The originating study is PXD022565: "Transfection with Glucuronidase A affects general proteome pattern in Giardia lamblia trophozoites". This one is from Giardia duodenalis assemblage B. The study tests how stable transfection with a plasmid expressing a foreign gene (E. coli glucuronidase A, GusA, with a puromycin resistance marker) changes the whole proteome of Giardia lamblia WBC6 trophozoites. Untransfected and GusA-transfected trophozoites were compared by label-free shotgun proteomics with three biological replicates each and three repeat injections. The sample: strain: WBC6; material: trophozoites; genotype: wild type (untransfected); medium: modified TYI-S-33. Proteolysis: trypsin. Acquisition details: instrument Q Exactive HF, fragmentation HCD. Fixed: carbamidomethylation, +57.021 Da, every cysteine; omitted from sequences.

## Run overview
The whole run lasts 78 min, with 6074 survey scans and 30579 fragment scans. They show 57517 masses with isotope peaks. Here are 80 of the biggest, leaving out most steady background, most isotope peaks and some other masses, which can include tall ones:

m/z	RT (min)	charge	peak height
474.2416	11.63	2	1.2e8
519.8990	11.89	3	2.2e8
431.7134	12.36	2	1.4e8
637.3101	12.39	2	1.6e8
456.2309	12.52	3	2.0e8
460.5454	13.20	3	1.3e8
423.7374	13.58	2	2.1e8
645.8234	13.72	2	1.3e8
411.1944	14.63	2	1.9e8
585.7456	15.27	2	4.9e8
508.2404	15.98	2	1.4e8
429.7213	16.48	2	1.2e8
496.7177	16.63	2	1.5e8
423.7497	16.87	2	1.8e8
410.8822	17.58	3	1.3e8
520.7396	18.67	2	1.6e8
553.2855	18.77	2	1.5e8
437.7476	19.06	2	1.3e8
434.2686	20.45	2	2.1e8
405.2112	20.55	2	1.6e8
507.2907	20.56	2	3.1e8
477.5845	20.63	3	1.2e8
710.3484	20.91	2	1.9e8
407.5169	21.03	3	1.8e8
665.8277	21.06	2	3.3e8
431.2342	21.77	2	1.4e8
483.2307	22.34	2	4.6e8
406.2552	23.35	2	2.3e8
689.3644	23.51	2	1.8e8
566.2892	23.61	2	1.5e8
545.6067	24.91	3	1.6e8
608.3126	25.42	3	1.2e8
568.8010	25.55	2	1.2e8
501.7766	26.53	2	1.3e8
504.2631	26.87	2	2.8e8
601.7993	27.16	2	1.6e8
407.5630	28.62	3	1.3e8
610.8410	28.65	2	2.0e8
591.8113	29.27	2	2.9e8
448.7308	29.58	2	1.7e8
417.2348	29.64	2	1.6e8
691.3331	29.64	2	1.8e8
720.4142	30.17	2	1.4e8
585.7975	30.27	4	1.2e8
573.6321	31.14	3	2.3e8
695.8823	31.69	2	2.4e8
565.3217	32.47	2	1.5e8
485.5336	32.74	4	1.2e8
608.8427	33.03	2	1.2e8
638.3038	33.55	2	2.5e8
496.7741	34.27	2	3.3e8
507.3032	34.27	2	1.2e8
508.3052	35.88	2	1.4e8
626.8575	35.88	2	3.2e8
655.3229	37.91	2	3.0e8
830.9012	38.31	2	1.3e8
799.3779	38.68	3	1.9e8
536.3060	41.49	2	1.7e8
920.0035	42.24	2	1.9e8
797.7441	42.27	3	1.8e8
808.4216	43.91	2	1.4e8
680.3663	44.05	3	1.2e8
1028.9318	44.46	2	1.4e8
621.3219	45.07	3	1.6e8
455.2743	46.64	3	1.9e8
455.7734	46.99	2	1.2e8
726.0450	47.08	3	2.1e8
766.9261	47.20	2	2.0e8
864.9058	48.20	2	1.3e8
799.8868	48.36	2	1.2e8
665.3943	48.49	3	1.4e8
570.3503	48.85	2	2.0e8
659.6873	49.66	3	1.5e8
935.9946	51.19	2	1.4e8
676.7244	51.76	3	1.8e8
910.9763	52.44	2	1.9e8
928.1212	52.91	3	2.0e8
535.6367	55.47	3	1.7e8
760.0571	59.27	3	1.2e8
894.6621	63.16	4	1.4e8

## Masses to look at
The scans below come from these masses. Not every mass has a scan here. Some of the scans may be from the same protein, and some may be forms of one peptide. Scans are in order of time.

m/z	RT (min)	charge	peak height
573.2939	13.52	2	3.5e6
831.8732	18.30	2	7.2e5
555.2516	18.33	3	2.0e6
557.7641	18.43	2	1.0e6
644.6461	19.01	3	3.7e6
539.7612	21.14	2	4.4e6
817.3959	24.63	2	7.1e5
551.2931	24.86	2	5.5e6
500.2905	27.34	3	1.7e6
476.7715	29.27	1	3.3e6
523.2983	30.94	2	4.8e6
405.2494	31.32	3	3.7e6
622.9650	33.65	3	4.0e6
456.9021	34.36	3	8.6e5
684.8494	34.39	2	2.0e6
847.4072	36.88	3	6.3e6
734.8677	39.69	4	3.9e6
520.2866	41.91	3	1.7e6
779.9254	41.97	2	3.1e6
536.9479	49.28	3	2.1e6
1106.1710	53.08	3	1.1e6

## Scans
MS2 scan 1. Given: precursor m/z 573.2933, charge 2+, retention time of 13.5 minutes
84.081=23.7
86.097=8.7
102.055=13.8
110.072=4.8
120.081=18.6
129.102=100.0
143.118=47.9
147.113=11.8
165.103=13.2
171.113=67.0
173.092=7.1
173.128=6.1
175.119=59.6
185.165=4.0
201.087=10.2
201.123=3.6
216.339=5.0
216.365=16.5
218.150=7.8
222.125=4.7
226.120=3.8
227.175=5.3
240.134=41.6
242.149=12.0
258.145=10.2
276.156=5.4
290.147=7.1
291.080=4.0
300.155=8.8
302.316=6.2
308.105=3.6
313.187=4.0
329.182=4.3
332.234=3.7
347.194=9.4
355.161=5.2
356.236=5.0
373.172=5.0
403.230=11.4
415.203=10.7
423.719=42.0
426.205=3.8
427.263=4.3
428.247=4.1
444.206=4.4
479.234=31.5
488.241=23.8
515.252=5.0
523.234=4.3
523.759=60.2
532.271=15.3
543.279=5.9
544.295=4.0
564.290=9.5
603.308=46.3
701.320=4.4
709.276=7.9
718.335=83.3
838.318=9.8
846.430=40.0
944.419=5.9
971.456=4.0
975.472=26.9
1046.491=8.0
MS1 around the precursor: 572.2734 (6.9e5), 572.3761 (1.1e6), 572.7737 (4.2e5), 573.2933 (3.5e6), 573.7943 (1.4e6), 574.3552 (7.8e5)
Potential peptides:
1. VAEKDAEIDR | 99%
Labelled peaks:
m/z 718.335: y6
m/z 171.113: b2
m/z 523.759: y9^2
m/z 175.119: y1
m/z 143.118: a2
m/z 603.308: y5
m/z 423.719: y7^2
m/z 240.134: internal-EK-H2O
m/z 846.430: y7
m/z 479.234: y8-H2O^2
m/z 975.472: y8
m/z 488.241: y8^2
m/z 84.081: immonium K-NH3
m/z 532.271: y4
m/z 102.055: immonium E
m/z 403.230: y3
m/z 415.203: y7-NH3^2
m/z 258.145: internal-EK
m/z 201.087: internal-AE
m/z 564.290: precursor-H2O^2
m/z 300.155: b3
m/z 86.097: immonium L/I
m/z 290.147: y2
m/z 173.092: internal-AE-CO
m/z 543.279: b5
m/z 355.161: internal-EKD-H2O
m/z 373.172: internal-EKD
m/z 444.206: internal-AEKD
m/z 329.182: internal-AEK
m/z 428.247: b4

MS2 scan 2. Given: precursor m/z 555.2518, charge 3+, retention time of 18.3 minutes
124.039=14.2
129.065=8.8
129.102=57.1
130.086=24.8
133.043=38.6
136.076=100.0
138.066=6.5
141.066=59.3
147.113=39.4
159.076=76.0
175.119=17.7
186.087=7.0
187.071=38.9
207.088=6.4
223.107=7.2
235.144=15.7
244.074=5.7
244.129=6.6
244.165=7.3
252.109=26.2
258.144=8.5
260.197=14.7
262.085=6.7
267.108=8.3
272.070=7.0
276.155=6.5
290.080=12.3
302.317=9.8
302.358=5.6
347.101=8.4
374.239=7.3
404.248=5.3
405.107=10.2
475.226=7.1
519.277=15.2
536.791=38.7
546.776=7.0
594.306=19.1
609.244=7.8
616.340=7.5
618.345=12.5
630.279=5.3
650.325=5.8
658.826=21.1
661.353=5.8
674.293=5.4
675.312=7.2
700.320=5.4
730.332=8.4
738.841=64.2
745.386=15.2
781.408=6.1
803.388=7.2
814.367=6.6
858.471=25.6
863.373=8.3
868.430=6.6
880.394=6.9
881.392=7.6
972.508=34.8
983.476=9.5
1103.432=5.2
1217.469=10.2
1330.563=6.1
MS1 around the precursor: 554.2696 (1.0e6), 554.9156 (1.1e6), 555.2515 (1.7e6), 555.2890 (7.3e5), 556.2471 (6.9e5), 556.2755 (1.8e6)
Potential peptides:
1. GECEDLRGENENLK isolated at M+1 | 99%
Labelled peaks:
m/z 159.076: a2
m/z 738.841: y12^2
m/z 129.102: y1-H2O
m/z 147.113: y1
m/z 187.071: b2
m/z 536.791: y9^2
m/z 133.043: immonium C(cam)
m/z 130.086: y1-NH3
m/z 658.826: y11^2
m/z 594.306: y10^2
m/z 260.197: y2
m/z 405.107: internal-CED
m/z 730.332: y12-NH3^2
m/z 347.101: b3
m/z 374.239: y3
m/z 803.388: y7

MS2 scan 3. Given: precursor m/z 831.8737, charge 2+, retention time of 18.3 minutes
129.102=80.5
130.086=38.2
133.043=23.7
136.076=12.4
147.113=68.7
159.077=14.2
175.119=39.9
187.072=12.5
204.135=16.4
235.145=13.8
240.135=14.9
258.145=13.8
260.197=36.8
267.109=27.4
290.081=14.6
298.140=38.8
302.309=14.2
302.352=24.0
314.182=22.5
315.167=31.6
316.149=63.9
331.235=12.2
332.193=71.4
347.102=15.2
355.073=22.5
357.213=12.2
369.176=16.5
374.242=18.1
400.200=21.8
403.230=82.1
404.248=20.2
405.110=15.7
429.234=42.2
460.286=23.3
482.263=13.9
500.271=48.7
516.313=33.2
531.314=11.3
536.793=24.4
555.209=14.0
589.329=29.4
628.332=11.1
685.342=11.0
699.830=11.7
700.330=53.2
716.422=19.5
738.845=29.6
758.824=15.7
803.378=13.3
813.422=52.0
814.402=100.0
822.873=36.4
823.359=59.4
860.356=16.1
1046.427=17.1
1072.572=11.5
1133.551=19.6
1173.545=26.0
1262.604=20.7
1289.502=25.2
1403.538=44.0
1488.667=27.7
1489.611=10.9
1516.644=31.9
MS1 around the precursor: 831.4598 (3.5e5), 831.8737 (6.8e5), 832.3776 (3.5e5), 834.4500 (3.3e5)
Potential peptides:
1. GECEDLRGENENLK | 99%
Labelled peaks:
m/z 129.102: y1-H2O
m/z 147.113: y1
m/z 823.359: precursor-NH3^2
m/z 1403.538: b12
m/z 130.086: y1-NH3
m/z 260.197: y2
m/z 822.873: precursor-H2O^2
m/z 1516.644: b13
m/z 738.845: y12^2
m/z 1289.502: b11
m/z 536.793: y9^2
m/z 133.043: immonium C(cam)
m/z 374.242: y3
m/z 1046.427: b9
m/z 860.356: b7
m/z 405.110: internal-CED
m/z 758.824: b13^2
m/z 347.102: b3
m/z 159.077: a2
m/z 803.378: y7
m/z 187.072: b2
m/z 357.213: y3-NH3
m/z 1072.572: y9

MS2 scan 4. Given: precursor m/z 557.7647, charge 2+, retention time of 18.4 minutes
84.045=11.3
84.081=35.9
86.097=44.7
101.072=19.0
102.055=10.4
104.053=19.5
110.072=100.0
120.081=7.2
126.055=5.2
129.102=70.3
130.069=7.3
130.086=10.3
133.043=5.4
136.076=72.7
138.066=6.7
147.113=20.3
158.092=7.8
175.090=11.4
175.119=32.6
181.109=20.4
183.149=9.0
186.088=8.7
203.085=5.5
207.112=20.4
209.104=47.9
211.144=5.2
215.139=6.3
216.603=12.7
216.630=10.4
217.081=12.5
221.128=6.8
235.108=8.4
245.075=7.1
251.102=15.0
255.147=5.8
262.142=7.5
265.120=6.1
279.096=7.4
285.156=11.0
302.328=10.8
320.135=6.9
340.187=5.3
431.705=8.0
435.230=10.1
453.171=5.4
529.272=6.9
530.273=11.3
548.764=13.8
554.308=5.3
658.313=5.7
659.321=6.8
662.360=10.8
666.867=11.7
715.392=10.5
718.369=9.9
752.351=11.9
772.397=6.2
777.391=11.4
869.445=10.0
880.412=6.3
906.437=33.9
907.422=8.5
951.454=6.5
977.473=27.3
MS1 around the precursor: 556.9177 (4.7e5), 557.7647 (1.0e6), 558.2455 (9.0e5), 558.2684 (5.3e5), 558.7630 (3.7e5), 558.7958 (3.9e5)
Potential peptides:
1. HAEDTIAAMR | 90%
Labelled peaks:
m/z 110.072: immonium H
m/z 209.104: b2
m/z 86.097: immonium L/I
m/z 906.437: y8
m/z 175.119: y1
m/z 977.473: y9
m/z 181.109: a2
m/z 104.053: immonium M
m/z 548.764: precursor-H2O^2
m/z 777.391: y7
m/z 84.045: immonium E-H2O
m/z 662.360: y6
m/z 102.055: immonium E
m/z 158.092: y1-NH3
m/z 320.135: b3-H2O
m/z 453.171: b4

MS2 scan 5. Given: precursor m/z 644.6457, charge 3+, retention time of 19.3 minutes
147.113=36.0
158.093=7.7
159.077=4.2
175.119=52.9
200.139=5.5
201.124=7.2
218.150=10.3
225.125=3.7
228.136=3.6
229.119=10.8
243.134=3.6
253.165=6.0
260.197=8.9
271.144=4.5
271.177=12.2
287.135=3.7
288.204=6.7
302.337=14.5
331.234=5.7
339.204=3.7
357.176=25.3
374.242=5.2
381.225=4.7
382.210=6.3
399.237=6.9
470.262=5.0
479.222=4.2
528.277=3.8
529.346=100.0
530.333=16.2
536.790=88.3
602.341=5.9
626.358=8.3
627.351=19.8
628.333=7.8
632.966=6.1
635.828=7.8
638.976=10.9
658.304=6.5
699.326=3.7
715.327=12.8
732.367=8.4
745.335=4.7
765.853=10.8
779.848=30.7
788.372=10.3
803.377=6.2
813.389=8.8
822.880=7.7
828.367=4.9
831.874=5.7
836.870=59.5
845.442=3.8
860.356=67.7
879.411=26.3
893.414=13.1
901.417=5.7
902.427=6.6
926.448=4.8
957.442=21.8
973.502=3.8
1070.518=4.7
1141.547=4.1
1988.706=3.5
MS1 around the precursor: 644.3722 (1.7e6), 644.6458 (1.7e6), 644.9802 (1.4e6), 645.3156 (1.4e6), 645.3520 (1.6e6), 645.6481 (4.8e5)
Against scan 3, this peptide measures about 269.18 Da heavier. Recurring here: scan 3's y1, y2, y3 and y9^2. Shifted by that mass, divided by the ion's charge: scan 3's b13^2 to 893.414 (b15^2 here).
Potential peptides:
1. LRGECEDLRGENENLK | 98%
Labelled peaks:
m/z 536.790: y9^2
m/z 860.356: b7
m/z 836.870: b14^2
m/z 147.113: y1
m/z 779.848: b13^2
m/z 357.176: internal-ENL
m/z 893.414: b15^2
m/z 715.327: b12^2
m/z 638.976: precursor-NH3^3
m/z 229.119: internal-DL
m/z 260.197: y2
m/z 201.124: internal-DL-CO
m/z 658.304: b11^2
m/z 253.165: b2-NH3
m/z 831.874: y14^2
m/z 901.417: y15-NH3^2
m/z 200.139: internal-NL-CO
m/z 374.242: y3
m/z 828.367: b14-NH3^2
m/z 745.335: b6
m/z 528.277: y9-NH3^2
m/z 228.136: internal-NL

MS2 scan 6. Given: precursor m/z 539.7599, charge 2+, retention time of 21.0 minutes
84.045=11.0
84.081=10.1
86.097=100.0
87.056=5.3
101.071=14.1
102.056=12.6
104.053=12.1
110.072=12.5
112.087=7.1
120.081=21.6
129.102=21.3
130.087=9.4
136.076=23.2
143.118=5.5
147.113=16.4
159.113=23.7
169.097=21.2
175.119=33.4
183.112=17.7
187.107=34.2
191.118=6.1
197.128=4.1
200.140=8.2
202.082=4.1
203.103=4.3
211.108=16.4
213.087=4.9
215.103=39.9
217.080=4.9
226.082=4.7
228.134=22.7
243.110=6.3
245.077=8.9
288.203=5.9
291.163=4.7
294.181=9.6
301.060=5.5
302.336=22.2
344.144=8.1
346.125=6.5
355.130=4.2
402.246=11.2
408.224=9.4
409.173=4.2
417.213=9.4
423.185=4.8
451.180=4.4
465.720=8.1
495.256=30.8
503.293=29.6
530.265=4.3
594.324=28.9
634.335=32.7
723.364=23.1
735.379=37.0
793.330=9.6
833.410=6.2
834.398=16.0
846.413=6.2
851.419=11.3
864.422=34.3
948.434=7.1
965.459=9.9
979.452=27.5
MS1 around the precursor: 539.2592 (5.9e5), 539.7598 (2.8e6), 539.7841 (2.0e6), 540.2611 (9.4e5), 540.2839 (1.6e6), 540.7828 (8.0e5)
Potential peptides:
1. VDETMTNIR | 90%
Labelled peaks:
m/z 86.097: immonium L/I
m/z 215.103: b2
m/z 735.379: y6
m/z 864.422: y7
m/z 187.107: a2
m/z 175.119: y1
m/z 634.335: y5
m/z 503.293: y4
m/z 979.452: y8
m/z 102.056: immonium E
m/z 104.053: immonium M
m/z 402.246: y3
m/z 84.045: immonium E-H2O
m/z 245.077: internal-DE
m/z 344.144: b3
m/z 112.087: immonium R-NH3
m/z 346.125: internal-DET
m/z 846.413: y7-H2O
m/z 288.203: y2
m/z 87.056: immonium N
m/z 217.080: internal-DE-CO
Probable co-eluting peptide: LNQEVSNFK [z=2] - y1 147.113, b2 228.134, y2 294.181, y3 408.224, y4 495.256, y5 594.324, y6 723.364, y7 851.419

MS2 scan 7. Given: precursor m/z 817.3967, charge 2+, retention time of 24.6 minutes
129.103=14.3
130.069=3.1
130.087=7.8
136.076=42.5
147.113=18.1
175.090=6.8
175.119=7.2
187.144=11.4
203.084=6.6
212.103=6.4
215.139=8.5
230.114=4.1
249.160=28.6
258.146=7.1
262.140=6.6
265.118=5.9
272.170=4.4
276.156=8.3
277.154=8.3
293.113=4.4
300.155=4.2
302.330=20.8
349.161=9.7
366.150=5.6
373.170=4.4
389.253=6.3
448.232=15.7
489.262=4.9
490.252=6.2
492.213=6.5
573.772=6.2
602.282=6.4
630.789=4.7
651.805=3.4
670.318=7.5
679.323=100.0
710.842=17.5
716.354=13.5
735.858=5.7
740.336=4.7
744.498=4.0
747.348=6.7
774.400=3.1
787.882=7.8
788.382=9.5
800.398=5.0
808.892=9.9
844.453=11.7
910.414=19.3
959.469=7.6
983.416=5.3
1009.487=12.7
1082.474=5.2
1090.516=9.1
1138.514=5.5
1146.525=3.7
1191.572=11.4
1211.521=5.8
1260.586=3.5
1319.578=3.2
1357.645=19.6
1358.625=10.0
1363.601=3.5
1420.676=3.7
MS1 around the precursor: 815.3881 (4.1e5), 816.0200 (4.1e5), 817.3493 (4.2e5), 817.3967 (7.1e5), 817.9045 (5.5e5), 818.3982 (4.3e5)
Potential peptides:
1. YLPGGHVYEENVEK | 99%
Labelled peaks:
m/z 679.323: y12^2
m/z 136.076: immonium Y
m/z 249.160: a2
m/z 1357.645: y12
m/z 910.414: y7
m/z 147.113: y1
m/z 448.232: internal-PGGHV
m/z 129.103: y1-H2O
m/z 1009.487: y8
m/z 1358.625: b12
m/z 808.892: precursor-NH3^2
m/z 349.161: internal-PGGH
m/z 277.154: b2
m/z 276.156: y2
m/z 130.087: y1-NH3
m/z 670.318: y12-H2O^2
m/z 258.146: y2-H2O
m/z 747.348: y6
m/z 212.103: internal-PGG
m/z 602.282: y10^2
m/z 573.772: y9^2
m/z 265.118: internal-YE-CO
m/z 735.858: y13^2
m/z 489.262: y4
m/z 630.789: y11^2
m/z 293.113: internal-YE
m/z 1146.525: y9
m/z 1260.586: y11
Probable co-eluting peptide: TLTQTMDKPDDLTR [z=2] - y1 175.119, b2 215.139, y6 716.354, y7 844.453, y9 1090.516, y12 1420.676

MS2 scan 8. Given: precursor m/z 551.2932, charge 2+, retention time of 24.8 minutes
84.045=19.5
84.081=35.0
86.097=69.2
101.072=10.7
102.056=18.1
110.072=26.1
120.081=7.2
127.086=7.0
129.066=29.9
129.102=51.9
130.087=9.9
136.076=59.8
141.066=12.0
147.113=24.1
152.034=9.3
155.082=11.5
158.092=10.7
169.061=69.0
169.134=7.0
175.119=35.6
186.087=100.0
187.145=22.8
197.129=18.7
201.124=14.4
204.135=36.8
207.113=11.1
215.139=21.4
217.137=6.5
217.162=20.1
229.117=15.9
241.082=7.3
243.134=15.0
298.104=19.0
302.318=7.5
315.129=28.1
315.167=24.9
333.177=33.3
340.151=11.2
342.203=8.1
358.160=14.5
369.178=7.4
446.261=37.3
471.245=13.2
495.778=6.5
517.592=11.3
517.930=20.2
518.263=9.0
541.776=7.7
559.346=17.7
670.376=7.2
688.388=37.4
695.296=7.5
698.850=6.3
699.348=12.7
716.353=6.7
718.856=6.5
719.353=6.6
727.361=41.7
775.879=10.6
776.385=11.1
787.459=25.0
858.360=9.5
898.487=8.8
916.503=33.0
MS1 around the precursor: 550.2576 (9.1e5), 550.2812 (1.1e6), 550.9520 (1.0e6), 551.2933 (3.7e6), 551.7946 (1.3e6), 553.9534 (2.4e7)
Potential peptides:
1. GQEVEIIEGK | 99%
Labelled peaks:
m/z 186.087: b2
m/z 86.097: immonium L/I
m/z 169.061: b2-NH3
m/z 129.102: y1-H2O
m/z 688.388: y6
m/z 446.261: y4
m/z 204.135: y2
m/z 84.081: immonium K-NH3
m/z 333.177: y3
m/z 916.503: y8
m/z 315.129: b3
m/z 787.459: y7
m/z 315.167: y3-H2O
m/z 147.113: y1
m/z 215.139: internal-EI-CO
m/z 84.045: immonium E-H2O
m/z 298.104: b3-NH3
m/z 102.056: immonium E
m/z 559.346: y5
m/z 229.117: internal-EV
m/z 243.134: internal-EI
m/z 358.160: internal-EVE
m/z 201.124: internal-EV-CO
m/z 471.245: internal-EVEI
m/z 340.151: internal-EVE-H2O
m/z 101.072: immonium Q
m/z 158.092: a2
m/z 130.087: y1-NH3
m/z 898.487: y8-H2O
m/z 342.203: internal-VEI
m/z 670.376: y6-H2O

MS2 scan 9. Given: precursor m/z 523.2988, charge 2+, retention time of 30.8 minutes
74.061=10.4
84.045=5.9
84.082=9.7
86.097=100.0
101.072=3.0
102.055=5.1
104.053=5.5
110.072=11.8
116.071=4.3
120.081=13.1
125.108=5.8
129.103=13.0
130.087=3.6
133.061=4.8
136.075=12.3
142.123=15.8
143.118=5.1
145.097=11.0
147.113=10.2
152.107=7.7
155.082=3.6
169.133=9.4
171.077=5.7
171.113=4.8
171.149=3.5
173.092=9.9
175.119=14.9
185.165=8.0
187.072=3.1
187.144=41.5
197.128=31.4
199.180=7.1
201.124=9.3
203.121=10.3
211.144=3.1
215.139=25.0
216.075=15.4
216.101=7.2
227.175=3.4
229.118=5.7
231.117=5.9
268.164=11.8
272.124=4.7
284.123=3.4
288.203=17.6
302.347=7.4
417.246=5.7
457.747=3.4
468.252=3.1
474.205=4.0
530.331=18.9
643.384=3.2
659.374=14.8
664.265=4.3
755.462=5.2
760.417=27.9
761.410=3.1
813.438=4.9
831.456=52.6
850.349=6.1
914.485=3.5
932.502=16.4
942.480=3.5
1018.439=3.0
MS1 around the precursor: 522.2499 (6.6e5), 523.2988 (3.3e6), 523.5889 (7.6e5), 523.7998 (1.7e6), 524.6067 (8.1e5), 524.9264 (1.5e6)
Potential peptides:
1. LTATEIELR | 99%
Labelled peaks:
m/z 86.097: immonium L/I
m/z 831.456: y7
m/z 187.144: a2
m/z 197.128: b2-H2O
m/z 760.417: y6
m/z 215.139: b2
m/z 530.331: y4
m/z 288.203: y2
m/z 932.502: y8
m/z 175.119: y1
m/z 659.374: y5
m/z 268.164: b3-H2O
m/z 145.097: internal-TA-CO
m/z 74.061: immonium T
m/z 173.092: internal-TA
m/z 84.045: immonium E-H2O
m/z 417.246: y3
m/z 102.055: immonium E
m/z 813.438: y7-H2O
m/z 155.082: internal-TA-H2O
m/z 914.485: y8-H2O
m/z 457.747: y8-H2O^2

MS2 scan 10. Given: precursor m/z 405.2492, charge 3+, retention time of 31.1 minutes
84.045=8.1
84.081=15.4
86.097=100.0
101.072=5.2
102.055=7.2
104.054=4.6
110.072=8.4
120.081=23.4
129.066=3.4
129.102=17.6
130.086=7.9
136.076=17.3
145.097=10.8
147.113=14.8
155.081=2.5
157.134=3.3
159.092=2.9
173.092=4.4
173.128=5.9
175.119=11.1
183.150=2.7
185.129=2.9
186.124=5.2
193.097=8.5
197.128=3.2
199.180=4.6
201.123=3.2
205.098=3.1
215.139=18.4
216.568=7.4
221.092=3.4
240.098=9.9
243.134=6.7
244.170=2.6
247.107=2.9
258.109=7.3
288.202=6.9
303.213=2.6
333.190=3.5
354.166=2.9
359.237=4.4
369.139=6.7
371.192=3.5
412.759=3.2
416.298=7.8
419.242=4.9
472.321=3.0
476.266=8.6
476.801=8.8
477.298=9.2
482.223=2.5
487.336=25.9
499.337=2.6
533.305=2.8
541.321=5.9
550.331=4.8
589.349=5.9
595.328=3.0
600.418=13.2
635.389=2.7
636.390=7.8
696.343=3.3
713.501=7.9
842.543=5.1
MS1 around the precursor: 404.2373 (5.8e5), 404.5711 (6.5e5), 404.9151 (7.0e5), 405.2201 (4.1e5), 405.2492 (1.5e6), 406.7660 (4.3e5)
Potential peptides:
1. LEQELLALRK isolated at M+1 | 99%
Labelled peaks:
m/z 86.097: immonium L/I
m/z 487.336: y4
m/z 215.139: a2
m/z 129.102: y1-H2O
m/z 84.081: immonium K-NH3
m/z 147.113: y1
m/z 600.418: y5
m/z 240.098: internal-EQ-H2O
m/z 477.298: y8-H2O^2 M+1
m/z 476.801: y8-H2O^2
m/z 84.045: immonium E-H2O
m/z 130.086: y1-NH3
m/z 713.501: y6
m/z 416.298: y3
m/z 258.109: internal-EQ
m/z 102.055: immonium E
m/z 243.134: b2
m/z 541.321: y9-H2O^2
m/z 101.072: immonium Q
m/z 842.543: y7
m/z 550.331: y9^2
m/z 371.192: b3
m/z 157.134: internal-LA-CO
m/z 185.129: internal-LA
m/z 354.166: b3-NH3
m/z 303.213: y2
m/z 244.170: y4^2
m/z 482.223: b4-H2O

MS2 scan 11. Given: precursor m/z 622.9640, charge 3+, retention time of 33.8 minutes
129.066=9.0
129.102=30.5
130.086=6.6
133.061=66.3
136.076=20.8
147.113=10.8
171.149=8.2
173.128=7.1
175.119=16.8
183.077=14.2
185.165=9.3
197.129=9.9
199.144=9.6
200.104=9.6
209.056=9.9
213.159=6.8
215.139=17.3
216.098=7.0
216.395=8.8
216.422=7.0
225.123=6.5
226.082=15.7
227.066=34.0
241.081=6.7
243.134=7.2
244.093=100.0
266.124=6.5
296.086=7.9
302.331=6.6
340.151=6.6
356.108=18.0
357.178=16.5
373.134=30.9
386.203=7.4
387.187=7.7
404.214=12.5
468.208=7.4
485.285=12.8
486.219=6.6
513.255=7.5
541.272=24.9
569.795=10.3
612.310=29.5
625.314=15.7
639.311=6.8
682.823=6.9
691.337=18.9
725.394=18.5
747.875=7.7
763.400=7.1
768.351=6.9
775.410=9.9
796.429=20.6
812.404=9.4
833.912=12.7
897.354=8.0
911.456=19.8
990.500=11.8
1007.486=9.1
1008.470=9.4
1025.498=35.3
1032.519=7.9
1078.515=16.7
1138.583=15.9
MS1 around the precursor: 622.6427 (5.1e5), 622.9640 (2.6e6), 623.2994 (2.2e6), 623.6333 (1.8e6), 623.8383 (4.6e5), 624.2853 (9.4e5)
Potential peptides:
1. DQEIDQLNDALAHQEK | 99%
Labelled peaks:
m/z 244.093: b2
m/z 1025.498: y9
m/z 227.066: b2-NH3
m/z 373.134: b3
m/z 129.102: y1-H2O
m/z 612.310: y5
m/z 541.272: y4
m/z 796.429: y7
m/z 911.456: y8
m/z 691.337: y12^2
m/z 725.394: y6
m/z 356.108: b3-NH3
m/z 215.139: internal-EI-CO
m/z 357.178: internal-IDQ
m/z 1138.583: y10
m/z 625.314: y11-NH3^2
m/z 226.082: b2-H2O
m/z 404.214: y3
m/z 147.113: y1
m/z 569.795: y10^2
m/z 812.404: y14^2
m/z 1008.470: y9-NH3
m/z 1007.486: y9-H2O
m/z 747.875: y13^2
m/z 387.187: y3-NH3
m/z 513.255: y9^2
m/z 386.203: y3-H2O
m/z 468.208: b4-H2O
m/z 243.134: internal-EI
m/z 216.098: a2
m/z 682.823: y12-NH3^2
m/z 130.086: y1-NH3
m/z 486.219: b4
m/z 225.123: internal-EI-H2O
m/z 266.124: internal-HQ

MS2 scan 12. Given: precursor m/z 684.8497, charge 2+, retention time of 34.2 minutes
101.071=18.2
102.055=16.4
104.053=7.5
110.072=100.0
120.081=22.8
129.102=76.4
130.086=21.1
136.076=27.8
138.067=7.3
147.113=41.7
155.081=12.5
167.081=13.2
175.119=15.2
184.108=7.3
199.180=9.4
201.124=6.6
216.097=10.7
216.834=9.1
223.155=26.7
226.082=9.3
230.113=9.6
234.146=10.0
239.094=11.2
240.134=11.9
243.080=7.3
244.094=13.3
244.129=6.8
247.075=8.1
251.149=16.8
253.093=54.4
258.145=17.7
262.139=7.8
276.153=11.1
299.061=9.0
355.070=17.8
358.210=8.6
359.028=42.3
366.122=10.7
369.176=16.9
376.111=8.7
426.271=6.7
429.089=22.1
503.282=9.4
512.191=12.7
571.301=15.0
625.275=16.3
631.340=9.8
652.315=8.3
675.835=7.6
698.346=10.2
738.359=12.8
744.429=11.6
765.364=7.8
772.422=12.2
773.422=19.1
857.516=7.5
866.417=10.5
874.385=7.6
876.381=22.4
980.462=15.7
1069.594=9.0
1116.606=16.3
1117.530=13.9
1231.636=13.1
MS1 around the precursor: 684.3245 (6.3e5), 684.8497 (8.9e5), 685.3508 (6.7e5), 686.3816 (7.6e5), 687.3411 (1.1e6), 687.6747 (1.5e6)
Potential peptides:
1. HDMQLLQNLEK | 99%
Labelled peaks:
m/z 110.072: immonium H
m/z 129.102: y1-H2O
m/z 253.093: b2
m/z 147.113: y1
m/z 130.086: y1-NH3
m/z 101.071: immonium Q
m/z 258.145: y2-H2O
m/z 102.055: immonium E
m/z 625.275: b5
m/z 1116.606: y9
m/z 980.462: b8
m/z 1231.636: y10
m/z 738.359: b6
m/z 512.191: b4
m/z 744.429: y6
m/z 276.153: y2
m/z 366.122: b3-H2O
m/z 866.417: b7
m/z 631.340: y5
m/z 503.282: y4
m/z 857.516: y7
m/z 104.053: immonium M

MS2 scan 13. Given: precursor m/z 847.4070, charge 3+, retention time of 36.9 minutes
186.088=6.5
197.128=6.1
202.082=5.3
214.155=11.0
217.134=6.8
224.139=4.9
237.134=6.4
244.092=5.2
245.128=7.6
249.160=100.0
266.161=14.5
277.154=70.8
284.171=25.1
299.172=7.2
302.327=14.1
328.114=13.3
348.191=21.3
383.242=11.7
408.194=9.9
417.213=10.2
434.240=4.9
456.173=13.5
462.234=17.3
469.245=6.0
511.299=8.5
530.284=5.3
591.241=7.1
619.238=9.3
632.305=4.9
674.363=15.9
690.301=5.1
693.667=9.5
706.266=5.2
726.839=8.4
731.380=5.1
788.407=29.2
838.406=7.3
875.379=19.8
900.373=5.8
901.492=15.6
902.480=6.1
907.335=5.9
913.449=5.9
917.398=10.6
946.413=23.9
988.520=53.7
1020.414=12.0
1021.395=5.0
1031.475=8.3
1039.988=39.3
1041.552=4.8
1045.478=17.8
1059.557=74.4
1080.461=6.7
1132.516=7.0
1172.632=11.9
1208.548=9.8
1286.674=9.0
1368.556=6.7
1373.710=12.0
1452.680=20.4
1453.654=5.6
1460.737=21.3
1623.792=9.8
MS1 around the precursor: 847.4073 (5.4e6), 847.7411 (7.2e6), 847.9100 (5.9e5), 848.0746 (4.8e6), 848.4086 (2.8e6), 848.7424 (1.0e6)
Potential peptides:
1. YLANPDDQYSSNIASLNYQVHK | 99%
Labelled peaks:
m/z 249.160: a2
m/z 1059.557: y9
m/z 277.154: b2
m/z 988.520: y8
m/z 1039.988: y18^2
m/z 788.407: y6
m/z 284.171: y2
m/z 1460.737: y13
m/z 348.191: b3
m/z 462.234: b4
m/z 674.363: y5
m/z 901.492: y7
m/z 266.161: y2-H2O
m/z 456.173: internal-PDDQ
m/z 328.114: internal-PDD
m/z 1373.710: y12
m/z 1172.632: y10
m/z 383.242: y3
m/z 917.398: b8
m/z 1623.792: y14
m/z 619.238: internal-PDDQY
m/z 1286.674: y11
m/z 511.299: y4
m/z 1031.475: y18-NH3^2
m/z 299.172: internal-LAN
m/z 1132.516: y20^2
m/z 1368.556: b12
m/z 1080.461: b9
m/z 186.088: internal-AN
m/z 237.134: internal-VH
m/z 900.373: b8-NH3
m/z 530.284: y9^2
m/z 202.082: internal-SN
m/z 244.092: internal-DQ
m/z 706.266: internal-PDDQYS
m/z 434.240: a4
m/z 1041.552: y9-H2O
Probable co-eluting peptide: QLPFYVAGQSCPNGR [z=2] - y6 690.301, y8 875.379, y9 946.413, y10 1045.478, y11 1208.548

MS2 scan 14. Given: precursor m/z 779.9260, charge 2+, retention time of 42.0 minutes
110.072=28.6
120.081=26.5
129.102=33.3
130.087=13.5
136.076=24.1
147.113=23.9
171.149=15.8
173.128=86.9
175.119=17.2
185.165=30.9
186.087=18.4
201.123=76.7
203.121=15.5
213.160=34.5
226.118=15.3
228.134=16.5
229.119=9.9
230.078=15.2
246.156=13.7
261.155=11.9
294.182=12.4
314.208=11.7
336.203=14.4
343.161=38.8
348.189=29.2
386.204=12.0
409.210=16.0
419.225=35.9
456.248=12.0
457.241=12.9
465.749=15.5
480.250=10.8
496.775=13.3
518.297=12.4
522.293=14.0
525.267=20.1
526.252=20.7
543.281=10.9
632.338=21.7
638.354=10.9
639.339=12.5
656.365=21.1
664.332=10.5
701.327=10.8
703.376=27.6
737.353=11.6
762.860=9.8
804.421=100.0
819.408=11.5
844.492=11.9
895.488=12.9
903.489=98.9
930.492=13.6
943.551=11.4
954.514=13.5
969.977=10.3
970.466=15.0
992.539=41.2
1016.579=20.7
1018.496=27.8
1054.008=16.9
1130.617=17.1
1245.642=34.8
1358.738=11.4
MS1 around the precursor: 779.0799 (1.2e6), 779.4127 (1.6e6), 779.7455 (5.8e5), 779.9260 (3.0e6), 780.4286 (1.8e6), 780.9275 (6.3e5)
Potential peptides:
1. SIIDNLVTANVASNK | 99%
Labelled peaks:
m/z 804.421: y8
m/z 903.489: y9
m/z 173.128: a2
m/z 201.123: b2
m/z 343.161: internal-IDN
m/z 419.225: y4
m/z 1245.642: y12
m/z 213.160: internal-LV
m/z 129.102: y1-H2O
m/z 185.165: internal-LV-CO
m/z 348.189: y3
m/z 703.376: y7
m/z 147.113: y1
m/z 632.338: y6
m/z 656.365: b6
m/z 526.252: b5-NH3
m/z 1016.579: y10
m/z 525.267: b5-H2O
m/z 186.087: internal-AN
m/z 1130.617: y11
m/z 228.134: internal-NL
m/z 230.078: internal-DN
m/z 130.087: y1-NH3
m/z 639.339: b6-NH3
m/z 518.297: y5
m/z 386.204: internal-VTAN
m/z 456.248: internal-IIDN
m/z 261.155: y2
m/z 314.208: b3
m/z 1358.738: y13
m/z 638.354: b6-H2O
m/z 543.281: b5
m/z 229.119: internal-ID

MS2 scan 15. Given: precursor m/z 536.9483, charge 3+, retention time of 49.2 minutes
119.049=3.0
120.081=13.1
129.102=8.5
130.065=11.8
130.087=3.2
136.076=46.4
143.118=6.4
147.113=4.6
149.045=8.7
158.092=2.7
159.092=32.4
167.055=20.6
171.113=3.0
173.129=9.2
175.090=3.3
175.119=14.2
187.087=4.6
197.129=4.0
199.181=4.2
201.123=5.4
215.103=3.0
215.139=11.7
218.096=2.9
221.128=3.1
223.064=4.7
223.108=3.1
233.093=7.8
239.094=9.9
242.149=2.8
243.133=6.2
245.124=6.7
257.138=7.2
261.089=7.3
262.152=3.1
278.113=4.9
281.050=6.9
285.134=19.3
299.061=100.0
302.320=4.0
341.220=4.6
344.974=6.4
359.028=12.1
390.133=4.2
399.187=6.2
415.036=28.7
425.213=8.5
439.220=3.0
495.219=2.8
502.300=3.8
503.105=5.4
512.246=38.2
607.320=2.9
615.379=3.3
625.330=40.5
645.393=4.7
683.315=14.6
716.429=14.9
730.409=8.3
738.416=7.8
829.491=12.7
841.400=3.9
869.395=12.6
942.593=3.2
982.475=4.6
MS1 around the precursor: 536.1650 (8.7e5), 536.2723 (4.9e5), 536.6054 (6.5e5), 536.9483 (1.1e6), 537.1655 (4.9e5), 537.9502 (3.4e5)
Potential peptides:
1. YNMEELIAELQKK | 90%
Labelled peaks:
m/z 136.076: immonium Y
m/z 716.429: y6
m/z 129.102: y1-H2O
m/z 261.089: b2-NH3
m/z 278.113: b2
m/z 645.393: y5
m/z 147.113: y1
m/z 942.593: y8
m/z 130.087: y1-NH3
Probable co-eluting peptide: HFPSVDWLISYSR [z=3] - y1 175.119, y2 262.152, b2 285.134, y3 425.213, y4 512.246, y5 625.330, b6 683.315, y6 738.416, b7 869.395, b8 982.475

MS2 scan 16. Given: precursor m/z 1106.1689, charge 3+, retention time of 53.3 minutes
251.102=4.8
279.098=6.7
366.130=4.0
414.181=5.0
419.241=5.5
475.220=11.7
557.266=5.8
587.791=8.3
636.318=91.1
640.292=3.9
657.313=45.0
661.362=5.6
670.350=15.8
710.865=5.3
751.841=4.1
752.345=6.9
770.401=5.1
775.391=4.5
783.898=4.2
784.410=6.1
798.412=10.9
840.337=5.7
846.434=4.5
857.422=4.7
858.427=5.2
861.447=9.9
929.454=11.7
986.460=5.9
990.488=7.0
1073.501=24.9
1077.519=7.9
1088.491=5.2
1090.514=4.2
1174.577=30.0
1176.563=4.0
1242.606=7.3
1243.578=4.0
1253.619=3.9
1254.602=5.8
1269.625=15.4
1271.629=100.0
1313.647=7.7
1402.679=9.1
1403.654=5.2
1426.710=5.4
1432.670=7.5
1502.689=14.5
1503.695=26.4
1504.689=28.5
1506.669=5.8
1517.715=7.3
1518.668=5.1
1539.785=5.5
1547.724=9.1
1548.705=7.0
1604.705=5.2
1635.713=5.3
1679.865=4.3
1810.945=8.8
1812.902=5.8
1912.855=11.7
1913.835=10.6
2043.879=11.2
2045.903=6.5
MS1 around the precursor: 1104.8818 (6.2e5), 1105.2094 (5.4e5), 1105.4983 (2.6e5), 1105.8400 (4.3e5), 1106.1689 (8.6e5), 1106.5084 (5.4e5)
Potential peptides:
1. DRDGLVQM[Oxidation]GSPVYDYSDMPPSEAELEMLR | 90%
Labelled peaks:
m/z 1271.629: b12
m/z 636.318: b12^2
m/z 1174.577: y10
m/z 475.220: internal-PVYD
m/z 861.447: y7
m/z 1402.679: y12
m/z 587.791: y10^2
m/z 1077.519: y9
m/z 1517.715: y13
m/z 990.488: y8
m/z 279.098: internal-YD
m/z 2045.903: y17
m/z 784.410: b7
m/z 557.266: b5
m/z 1254.602: b12-NH3
m/z 661.362: y5
m/z 419.241: y3
m/z 1604.705: y14
m/z 251.102: internal-YS
m/z 366.130: internal-DYS
m/z 1253.619: b12-H2O

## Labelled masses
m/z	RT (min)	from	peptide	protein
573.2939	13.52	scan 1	VAEKDAEIDR	Chromosome segregation protein SMC/ coiled-coil protein (A0A132NNJ6)
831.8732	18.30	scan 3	GECEDLRGENENLK	Chromosome segregation protein SMC/ coiled-coil protein (A0A132NNJ6)
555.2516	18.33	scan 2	GECEDLRGENENLK isolated at M+1	Chromosome segregation protein SMC/ coiled-coil protein (A0A132NNJ6)
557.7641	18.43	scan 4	HAEDTIAAMR	Chromosome segregation protein SMC/ coiled-coil protein (A0A132NNJ6)
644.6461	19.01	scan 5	LRGECEDLRGENENLK	Chromosome segregation protein SMC/ coiled-coil protein (A0A132NNJ6)
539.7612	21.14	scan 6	VDETMTNIR	Chromosome segregation protein SMC/ coiled-coil protein (A0A132NNJ6)
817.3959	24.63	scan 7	YLPGGHVYEENVEK	Chromosome segregation protein SMC/ coiled-coil protein (A0A132NNJ6)
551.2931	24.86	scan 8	GQEVEIIEGK	Chromosome segregation protein SMC/ coiled-coil protein (A0A132NNJ6)
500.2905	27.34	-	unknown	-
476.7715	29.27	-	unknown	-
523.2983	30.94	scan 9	LTATEIELR	Chromosome segregation protein SMC/ coiled-coil protein (A0A132NNJ6)
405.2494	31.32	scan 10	LEQELLALRK isolated at M+1	Chromosome segregation protein SMC/ coiled-coil protein (A0A132NNJ6)
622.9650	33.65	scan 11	DQEIDQLNDALAHQEK	Chromosome segregation protein SMC/ coiled-coil protein (A0A132NNJ6)
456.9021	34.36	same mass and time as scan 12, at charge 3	HDMQLLQNLEK	Chromosome segregation protein SMC/ coiled-coil protein (A0A132NNJ6)
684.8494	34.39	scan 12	HDMQLLQNLEK	Chromosome segregation protein SMC/ coiled-coil protein (A0A132NNJ6)
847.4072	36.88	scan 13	YLANPDDQYSSNIASLNYQVHK	Chromosome segregation protein SMC/ coiled-coil protein (A0A132NNJ6)
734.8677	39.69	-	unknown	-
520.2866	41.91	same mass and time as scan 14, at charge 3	SIIDNLVTANVASNK	Chromosome segregation protein SMC/ coiled-coil protein (A0A132NNJ6)
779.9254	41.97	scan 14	SIIDNLVTANVASNK	Chromosome segregation protein SMC/ coiled-coil protein (A0A132NNJ6)
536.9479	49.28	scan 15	YNMEELIAELQKK	Chromosome segregation protein SMC/ coiled-coil protein (A0A132NNJ6)
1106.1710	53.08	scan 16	DRDGLVQM[Oxidation]GSPVYDYSDMPPSEAELEMLR	Chromosome segregation protein SMC/ coiled-coil protein (A0A132NNJ6)

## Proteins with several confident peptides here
- Scans 1, 2, 3, 4, 5, 6, 7, 8, 9, 10, 11, 12, 13, 14, 15 and 16: 15 peptides of Chromosome segregation protein SMC/ coiled-coil protein (QR46_4675, A0A132NNJ6). These scans cover residues 158-173, 179-187, 250-271, 329-337, 412-421, 529-538, 554-568, 690-705, 725-753, 758-767, 843-867, 975-987 and 997-1006 of its 1191 residues.